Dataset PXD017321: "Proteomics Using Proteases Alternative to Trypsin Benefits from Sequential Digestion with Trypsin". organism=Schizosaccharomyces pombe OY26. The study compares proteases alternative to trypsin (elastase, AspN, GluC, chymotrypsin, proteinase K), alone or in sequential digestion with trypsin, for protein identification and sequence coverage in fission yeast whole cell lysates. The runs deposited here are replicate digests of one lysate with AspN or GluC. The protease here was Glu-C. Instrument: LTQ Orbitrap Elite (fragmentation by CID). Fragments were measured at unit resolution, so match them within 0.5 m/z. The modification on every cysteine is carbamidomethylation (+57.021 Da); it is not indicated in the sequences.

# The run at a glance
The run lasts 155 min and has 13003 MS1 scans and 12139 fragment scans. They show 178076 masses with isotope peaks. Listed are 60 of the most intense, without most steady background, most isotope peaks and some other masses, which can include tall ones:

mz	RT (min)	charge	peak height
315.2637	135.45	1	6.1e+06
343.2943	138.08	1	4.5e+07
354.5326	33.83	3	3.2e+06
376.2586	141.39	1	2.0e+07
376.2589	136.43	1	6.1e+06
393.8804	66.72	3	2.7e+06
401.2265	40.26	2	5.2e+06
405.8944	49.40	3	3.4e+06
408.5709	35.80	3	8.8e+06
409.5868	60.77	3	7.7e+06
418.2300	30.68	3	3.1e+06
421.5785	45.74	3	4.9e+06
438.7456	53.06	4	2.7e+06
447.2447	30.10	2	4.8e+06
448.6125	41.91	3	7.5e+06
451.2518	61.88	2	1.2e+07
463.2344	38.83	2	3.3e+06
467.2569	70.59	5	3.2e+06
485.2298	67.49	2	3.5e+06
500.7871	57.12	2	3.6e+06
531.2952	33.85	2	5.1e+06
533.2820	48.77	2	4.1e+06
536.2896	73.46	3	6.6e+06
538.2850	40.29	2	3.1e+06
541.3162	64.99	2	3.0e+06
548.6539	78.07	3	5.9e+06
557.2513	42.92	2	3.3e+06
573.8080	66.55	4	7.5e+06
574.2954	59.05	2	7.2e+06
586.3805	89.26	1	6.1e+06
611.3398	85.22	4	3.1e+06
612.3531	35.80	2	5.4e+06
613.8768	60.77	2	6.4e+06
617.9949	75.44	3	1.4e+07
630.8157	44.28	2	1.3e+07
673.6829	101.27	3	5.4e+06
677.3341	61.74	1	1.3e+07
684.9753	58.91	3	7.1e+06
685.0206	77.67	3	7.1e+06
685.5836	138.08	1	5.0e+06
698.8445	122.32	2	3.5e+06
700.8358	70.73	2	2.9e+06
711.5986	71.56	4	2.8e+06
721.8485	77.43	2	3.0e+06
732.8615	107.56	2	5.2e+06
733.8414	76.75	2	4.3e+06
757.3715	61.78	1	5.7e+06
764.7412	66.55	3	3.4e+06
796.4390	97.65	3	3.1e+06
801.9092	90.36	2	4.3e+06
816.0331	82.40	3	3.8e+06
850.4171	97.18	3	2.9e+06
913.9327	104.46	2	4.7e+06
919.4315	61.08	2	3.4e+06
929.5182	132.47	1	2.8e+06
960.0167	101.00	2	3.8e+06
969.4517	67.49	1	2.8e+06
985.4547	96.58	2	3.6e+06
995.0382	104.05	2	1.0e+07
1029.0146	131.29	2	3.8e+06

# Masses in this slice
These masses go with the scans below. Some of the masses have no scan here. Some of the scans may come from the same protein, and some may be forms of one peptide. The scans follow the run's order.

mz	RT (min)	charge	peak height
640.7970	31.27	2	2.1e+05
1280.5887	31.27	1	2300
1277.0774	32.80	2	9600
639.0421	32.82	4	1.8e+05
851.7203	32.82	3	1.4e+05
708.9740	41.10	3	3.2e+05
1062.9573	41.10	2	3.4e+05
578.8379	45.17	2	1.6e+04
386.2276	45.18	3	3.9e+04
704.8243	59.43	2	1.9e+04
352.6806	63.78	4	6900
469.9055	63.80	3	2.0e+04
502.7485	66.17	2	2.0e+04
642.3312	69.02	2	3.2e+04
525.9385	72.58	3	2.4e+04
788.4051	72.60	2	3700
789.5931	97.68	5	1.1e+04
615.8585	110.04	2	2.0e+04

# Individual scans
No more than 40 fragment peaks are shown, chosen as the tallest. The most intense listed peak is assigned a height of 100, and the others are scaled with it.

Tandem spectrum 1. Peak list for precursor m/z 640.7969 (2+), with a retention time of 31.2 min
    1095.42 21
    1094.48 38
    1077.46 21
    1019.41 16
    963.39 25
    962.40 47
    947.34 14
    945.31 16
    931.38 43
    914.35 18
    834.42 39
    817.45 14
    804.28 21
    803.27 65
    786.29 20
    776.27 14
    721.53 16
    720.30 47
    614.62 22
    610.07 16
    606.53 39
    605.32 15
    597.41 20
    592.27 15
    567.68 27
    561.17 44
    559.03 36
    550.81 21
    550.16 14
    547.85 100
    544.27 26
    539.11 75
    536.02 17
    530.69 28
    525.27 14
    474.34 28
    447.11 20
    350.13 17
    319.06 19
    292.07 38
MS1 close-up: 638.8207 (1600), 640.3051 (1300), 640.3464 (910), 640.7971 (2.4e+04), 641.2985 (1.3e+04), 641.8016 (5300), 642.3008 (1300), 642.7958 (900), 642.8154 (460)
Best candidate: SVYKNQNQGNE (99%)
Source protein: Iron-sulfur cluster biogenesis chaperone, mitochondrial (ssc1, P22774)
Peaks accounted for: 547.85 = y9^2; 803.27 = y7; 720.30 = b6; 962.40 = b8; 561.17 = y5; 931.38 = y8; 834.42 = b7; 1094.48 = y9; 963.39 = b8 isotope; 1077.46 = y9-17; 1095.42 = y9 isotope; 804.28 = y7 isotope; 447.11 = y4; 786.29 = y7-17; 597.41 = y10^2; 319.06 = y3; 914.35 = y8-17; 350.13 = b3; 945.31 = b8-17; 1019.41 = b9; 592.27 = b5

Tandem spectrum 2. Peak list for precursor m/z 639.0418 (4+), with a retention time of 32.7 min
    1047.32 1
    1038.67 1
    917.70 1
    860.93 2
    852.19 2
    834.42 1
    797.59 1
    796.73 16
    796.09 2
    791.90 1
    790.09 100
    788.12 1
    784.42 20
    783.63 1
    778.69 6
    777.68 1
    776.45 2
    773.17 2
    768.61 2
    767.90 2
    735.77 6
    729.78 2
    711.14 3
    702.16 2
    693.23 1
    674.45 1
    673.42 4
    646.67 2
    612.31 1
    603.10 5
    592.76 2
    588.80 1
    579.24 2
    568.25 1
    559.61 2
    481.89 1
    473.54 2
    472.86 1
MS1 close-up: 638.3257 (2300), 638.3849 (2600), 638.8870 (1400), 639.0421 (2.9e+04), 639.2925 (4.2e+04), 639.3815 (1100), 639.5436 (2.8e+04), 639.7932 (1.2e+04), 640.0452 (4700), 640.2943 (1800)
Best candidate: SVYKNQNQGNESSGDNSAPEGDKK (99%)
Source protein: Iron-sulfur cluster biogenesis chaperone, mitochondrial (ssc1, P22774)
Peaks accounted for: 790.09 = y22^3; 796.73 = y16^2; 603.10 = y12^2; 673.42 = y6; 711.14 = y14^2; 767.90 = y15^2; 674.45 = y6 isotope

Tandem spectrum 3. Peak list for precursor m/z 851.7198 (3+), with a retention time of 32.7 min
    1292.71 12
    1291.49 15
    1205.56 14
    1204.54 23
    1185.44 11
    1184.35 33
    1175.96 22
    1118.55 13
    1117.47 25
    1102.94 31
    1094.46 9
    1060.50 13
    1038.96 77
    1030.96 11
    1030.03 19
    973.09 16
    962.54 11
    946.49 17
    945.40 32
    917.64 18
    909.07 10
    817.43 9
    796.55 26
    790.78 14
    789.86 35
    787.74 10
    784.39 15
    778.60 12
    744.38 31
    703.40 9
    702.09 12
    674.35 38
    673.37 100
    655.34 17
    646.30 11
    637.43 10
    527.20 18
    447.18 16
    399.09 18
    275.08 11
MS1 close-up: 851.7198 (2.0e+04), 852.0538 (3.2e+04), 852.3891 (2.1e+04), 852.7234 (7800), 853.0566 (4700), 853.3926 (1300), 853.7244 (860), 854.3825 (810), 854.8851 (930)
The same neutral mass as scan 2, at another charge and at about the same time. The peaks in common include that scan's y6, y16^2 and y22^3.
Best candidate: SVYKNQNQGNESSGDNSAPEGDKK (99%)
Source protein: Iron-sulfur cluster biogenesis chaperone, mitochondrial (ssc1, P22774)
Peaks accounted for: 673.37 = y6; 674.35 = y6 isotope; 789.86 = y22^3; 1184.35 = y22^2; 945.40 = y9; 1102.94 = y21^2; 744.38 = y7; 796.55 = y16^2; 1117.47 = y11; 1204.54 = y12; 917.64 = y18^2; 655.34 = y6-18; 946.49 = y9 isotope; 447.18 = y4; 1291.49 = y13; 1205.56 = y12 isotope; 1118.55 = y11 isotope; 1060.50 = y10; 962.54 = b8; 275.08 = y2; 646.30 = y13^2; 637.43 = y13-18^2; 703.40 = b6-17

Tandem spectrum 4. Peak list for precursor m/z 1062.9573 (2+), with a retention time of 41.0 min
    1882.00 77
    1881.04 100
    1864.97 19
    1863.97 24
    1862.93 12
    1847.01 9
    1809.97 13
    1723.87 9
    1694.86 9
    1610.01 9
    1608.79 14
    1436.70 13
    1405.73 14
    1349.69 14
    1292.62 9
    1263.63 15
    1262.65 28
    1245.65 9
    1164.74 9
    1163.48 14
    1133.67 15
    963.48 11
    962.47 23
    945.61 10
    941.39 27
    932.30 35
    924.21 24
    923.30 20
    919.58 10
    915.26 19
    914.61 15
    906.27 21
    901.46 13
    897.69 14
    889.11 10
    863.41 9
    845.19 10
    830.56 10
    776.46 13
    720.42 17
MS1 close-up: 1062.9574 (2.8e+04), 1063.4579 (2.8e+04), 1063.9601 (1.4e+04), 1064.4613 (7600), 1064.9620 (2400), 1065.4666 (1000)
Compared with scan 3, the neutral mass is about 428.24 Da lighter. Shared peaks include scan 3's b8. Moved by the same mass: that scan's y12 to 776.46 (y8 here), y13 to 863.41 (y9 here).
Best candidate: SVYKNQNQGNESSGDNSAPE (90%)
Source protein: Iron-sulfur cluster biogenesis chaperone, mitochondrial (ssc1, P22774)
Peaks accounted for: 1881.04 = b18; 1882.00 = b18 isotope; 932.30 = b18-18^2; 1262.65 = b11; 1863.97 = b18-17; 962.47 = b8; 1864.97 = b18-17 isotope; 720.42 = b6; 1133.67 = b10; 1263.63 = b11 isotope; 1349.69 = b12; 1405.73 = y14; 1608.79 = b15; 1163.48 = y12; 776.46 = y8; 1809.97 = b17; 1436.70 = b13; 1862.93 = b18-18; 963.48 = b8 isotope; 945.61 = b8-17; 1245.65 = b11-17; 863.41 = y9; 1694.86 = a16

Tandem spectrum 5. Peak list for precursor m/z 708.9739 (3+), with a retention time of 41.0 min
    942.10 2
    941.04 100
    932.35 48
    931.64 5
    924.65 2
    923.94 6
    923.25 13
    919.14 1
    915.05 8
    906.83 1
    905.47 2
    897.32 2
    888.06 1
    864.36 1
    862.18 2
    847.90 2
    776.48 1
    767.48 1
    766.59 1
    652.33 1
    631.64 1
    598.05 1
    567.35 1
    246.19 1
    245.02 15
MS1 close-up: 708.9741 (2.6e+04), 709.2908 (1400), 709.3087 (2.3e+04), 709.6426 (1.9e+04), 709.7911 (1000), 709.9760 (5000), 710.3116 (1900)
Best candidate: SVYKNQNQGNESSGDNSAPE (90%)
Source protein: Iron-sulfur cluster biogenesis chaperone, mitochondrial (ssc1, P22774)
Peaks accounted for: 941.04 = b18^2; 932.35 = b18-18^2 or b18-17^2; 245.02 = y2

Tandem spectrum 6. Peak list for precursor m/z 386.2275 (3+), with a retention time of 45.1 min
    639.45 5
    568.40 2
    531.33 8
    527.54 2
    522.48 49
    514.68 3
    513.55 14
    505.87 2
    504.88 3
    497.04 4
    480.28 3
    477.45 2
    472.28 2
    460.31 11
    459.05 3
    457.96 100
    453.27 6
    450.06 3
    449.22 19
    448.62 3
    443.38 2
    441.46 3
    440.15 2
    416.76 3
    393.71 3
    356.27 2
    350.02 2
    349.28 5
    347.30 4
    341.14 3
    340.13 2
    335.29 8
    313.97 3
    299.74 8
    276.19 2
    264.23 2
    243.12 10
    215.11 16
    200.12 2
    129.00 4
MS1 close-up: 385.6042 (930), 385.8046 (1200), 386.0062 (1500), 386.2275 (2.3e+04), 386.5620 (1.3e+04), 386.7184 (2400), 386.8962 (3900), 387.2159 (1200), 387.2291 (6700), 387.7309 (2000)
Best candidate: LEQRVALAKE (99%)
Source protein: ATP synthase subunit 4, mitochondrial (atp4, O94373)
Peaks accounted for: 457.96 = y8^2; 522.48 = y9^2; 449.22 = y8-18^2 or y8-17^2; 215.11 = a2; 513.55 = y9-18^2; 460.31 = y4; 243.12 = b2; 531.33 = y5; 347.30 = y3; 441.46 = b8^2; 276.19 = y2

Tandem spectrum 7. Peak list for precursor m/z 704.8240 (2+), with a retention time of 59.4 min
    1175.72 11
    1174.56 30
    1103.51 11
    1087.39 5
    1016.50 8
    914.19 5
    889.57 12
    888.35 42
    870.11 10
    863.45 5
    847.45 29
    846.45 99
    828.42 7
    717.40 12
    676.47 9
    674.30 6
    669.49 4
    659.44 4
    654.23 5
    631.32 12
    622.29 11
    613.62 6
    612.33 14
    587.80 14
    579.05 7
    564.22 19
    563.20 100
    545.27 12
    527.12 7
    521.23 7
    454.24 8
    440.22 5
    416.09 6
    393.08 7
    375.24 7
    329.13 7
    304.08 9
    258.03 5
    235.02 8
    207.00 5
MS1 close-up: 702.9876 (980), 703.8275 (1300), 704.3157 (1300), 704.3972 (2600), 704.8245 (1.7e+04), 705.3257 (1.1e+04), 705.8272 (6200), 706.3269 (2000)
Best candidate: SFSAKPVEPCASE (99%)
Source protein: SH3 domain-containing protein C23A1.17 (SPAC23A1.17, O42854)
Peaks accounted for: 563.20 = y5; 846.45 = b8; 888.35 = y8; 1174.56 = y11; 847.45 = b8 isotope; 564.22 = y5 isotope; 587.80 = y11^2 or b11^2; 631.32 = b12^2; 717.40 = b7; 545.27 = y5-18; 622.29 = b12-18^2; 1103.51 = b10; 1175.72 = y11 isotope; 304.08 = b3-18; 1016.50 = y9; 828.42 = b8-18; 375.24 = b4-18; 393.08 = b4; 521.23 = b5; 674.30 = y6-18; 1087.39 = y10; 207.00 = a2

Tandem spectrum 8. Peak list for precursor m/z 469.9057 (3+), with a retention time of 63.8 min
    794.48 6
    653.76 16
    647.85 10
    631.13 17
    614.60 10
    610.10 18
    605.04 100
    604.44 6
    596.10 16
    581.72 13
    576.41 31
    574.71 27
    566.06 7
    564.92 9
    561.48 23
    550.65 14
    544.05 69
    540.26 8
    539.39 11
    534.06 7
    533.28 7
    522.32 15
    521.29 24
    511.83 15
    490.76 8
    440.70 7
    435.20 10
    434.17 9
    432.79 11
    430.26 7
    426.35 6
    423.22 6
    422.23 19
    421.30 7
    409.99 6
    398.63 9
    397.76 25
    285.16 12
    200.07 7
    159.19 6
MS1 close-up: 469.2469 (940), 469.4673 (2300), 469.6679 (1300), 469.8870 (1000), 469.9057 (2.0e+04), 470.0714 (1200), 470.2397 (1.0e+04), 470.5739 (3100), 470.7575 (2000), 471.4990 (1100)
Best candidate: AKSVLDSWVHHE (99%)
Source protein: ATP synthase subunit 4, mitochondrial (atp4, O94373)
Peaks accounted for: 605.04 = y10^2; 397.76 = y6^2; 521.29 = y4; 561.48 = y9^2; 422.23 = y3; 631.13 = b11^2; 511.83 = y8^2; 285.16 = y2; 200.07 = b2; 794.48 = y6; 159.19 = imm W; 423.22 = y3 isotope

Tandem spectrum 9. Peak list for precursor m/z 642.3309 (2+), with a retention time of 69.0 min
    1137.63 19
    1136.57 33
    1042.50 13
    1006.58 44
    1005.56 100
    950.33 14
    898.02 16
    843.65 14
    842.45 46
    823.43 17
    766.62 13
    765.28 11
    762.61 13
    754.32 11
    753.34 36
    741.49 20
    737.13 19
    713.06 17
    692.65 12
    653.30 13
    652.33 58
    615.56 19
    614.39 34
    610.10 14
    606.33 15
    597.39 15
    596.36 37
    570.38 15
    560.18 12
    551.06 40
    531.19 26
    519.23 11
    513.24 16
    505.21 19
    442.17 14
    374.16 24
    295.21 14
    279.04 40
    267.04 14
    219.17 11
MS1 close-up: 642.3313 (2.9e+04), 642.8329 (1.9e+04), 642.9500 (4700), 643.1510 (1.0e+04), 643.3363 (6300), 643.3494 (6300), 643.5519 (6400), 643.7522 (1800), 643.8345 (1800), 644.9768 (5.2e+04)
Best candidate: IKSTTTPLYME (99%)
Source protein: Uncharacterized protein C14C4.04 (SPAC14C4.04, O13711)
Peaks accounted for: 1005.56 = b9; 652.33 = y5; 842.45 = b8; 1006.58 = b9 isotope; 279.04 = y2; 753.34 = y6; 614.39 = b6-18; 1136.57 = b10; 531.19 = b5; 1137.63 = b10 isotope; 513.24 = b5-18; 843.65 = b8 isotope; 442.17 = y3; 1042.50 = y9; 653.30 = y5 isotope; 754.32 = y6 isotope

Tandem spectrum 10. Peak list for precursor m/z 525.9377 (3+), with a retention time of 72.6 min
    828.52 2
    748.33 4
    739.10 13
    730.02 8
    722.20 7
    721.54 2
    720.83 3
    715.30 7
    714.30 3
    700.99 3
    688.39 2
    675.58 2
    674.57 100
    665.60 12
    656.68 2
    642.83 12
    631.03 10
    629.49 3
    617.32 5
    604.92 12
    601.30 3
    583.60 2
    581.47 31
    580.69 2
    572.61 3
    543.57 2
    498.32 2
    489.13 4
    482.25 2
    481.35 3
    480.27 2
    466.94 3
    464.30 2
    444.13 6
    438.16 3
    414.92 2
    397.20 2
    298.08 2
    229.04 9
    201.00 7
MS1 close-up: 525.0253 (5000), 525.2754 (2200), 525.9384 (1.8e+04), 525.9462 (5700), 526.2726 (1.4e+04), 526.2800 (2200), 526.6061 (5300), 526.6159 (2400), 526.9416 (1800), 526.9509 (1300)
Best candidate: VESVTQALFHTSKE (99%)
Source protein: ATP synthase subunit 4, mitochondrial (atp4, O94373)
Peaks accounted for: 674.57 = y12^2; 581.47 = y10^2; 739.10 = y13^2; 665.60 = y12-18^2; 631.03 = y11^2; 229.04 = b2; 201.00 = a2; 715.30 = b7; 748.33 = y6; 466.94 = y8^2; 601.30 = y5; 397.20 = b4-18; 828.52 = b8; 464.30 = y4; 298.08 = b3-18

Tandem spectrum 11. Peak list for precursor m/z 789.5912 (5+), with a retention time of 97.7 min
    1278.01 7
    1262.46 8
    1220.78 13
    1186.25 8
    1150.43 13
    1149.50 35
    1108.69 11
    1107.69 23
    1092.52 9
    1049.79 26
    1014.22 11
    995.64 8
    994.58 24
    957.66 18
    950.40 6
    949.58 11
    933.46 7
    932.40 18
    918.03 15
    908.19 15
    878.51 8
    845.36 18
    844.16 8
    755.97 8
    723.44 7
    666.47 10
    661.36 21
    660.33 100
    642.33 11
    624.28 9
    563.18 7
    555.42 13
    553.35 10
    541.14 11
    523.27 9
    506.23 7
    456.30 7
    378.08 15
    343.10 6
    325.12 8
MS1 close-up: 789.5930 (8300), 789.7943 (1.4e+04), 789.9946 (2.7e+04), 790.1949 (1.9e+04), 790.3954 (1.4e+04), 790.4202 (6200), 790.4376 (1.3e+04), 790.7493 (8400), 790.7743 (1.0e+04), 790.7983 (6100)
Best candidate: no peptide assigned

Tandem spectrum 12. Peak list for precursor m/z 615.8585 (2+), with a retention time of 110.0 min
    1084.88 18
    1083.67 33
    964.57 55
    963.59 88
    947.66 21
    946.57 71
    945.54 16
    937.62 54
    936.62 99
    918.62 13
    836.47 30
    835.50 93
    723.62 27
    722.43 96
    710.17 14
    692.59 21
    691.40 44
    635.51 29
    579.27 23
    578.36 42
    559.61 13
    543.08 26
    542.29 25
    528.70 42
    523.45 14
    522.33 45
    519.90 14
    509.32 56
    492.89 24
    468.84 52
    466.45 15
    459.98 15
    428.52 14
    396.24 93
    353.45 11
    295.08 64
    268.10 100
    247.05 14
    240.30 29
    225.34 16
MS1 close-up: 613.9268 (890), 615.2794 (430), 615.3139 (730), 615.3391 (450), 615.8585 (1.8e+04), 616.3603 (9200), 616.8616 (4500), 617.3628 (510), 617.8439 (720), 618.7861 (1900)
Best candidate: [+26.0157]-IQQLSLKVFE (75%)
Source protein: Iron-sulfur cluster biogenesis chaperone, mitochondrial (ssc1, P22774), if the peptide is right
Peaks accounted for: 268.10 = b2; 936.62 = b8; 722.43 = y6; 396.24 = b3; 835.50 = y7; 963.59 = y8; 295.08 = y2; 509.32 = b4; 964.57 = y8 isotope; 937.62 = b8 isotope; 468.84 = b8^2; 522.33 = y4; 691.40 = b6-18; 578.36 = b5-18; 1083.67 = b9; 836.47 = y7 isotope; 635.51 = y5; 240.30 = a2; 723.62 = y6 isotope; 692.59 = b6-18 isotope; 945.54 = y8-18; 523.45 = y4 isotope; 918.62 = b8-18

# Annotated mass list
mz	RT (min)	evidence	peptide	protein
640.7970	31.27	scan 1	SVYKNQNQGNE	ssc1
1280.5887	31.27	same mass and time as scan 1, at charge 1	SVYKNQNQGNE	ssc1
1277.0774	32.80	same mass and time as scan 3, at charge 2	SVYKNQNQGNESSGDNSAPEGDKK	ssc1
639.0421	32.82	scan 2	SVYKNQNQGNESSGDNSAPEGDKK	ssc1
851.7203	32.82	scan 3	SVYKNQNQGNESSGDNSAPEGDKK	ssc1
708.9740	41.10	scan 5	SVYKNQNQGNESSGDNSAPE	ssc1
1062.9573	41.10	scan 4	SVYKNQNQGNESSGDNSAPE	ssc1
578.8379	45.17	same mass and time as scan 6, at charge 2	LEQRVALAKE	atp4
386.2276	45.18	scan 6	LEQRVALAKE	atp4
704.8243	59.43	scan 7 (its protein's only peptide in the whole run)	SFSAKPVEPCASE	SPAC23A1.17 (rests on one peptide)
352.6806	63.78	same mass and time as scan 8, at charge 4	AKSVLDSWVHHE	atp4
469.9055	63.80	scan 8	AKSVLDSWVHHE	atp4
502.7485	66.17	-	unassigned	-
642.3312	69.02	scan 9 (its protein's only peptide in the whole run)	IKSTTTPLYME	SPAC14C4.04 (rests on one peptide)
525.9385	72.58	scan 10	VESVTQALFHTSKE	atp4
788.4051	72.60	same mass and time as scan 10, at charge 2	VESVTQALFHTSKE	atp4
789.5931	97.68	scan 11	unassigned	-
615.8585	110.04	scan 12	[+26.0157]-IQQLSLKVFE (uncertain)	ssc1, if the peptide is right

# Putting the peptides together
- Scans 1, 2, 3, 4 and 5: 3 peptides of Iron-sulfur cluster biogenesis chaperone, mitochondrial (ssc1, P22774). These scans cover residues 651-674 of its 674 residues. Scan 12 may belong here too.
- Scans 6, 8 and 10: 3 peptides of ATP synthase subunit 4, mitochondrial (atp4, O94373). These scans cover residues 152-165 and 176-197 of its 244 residues.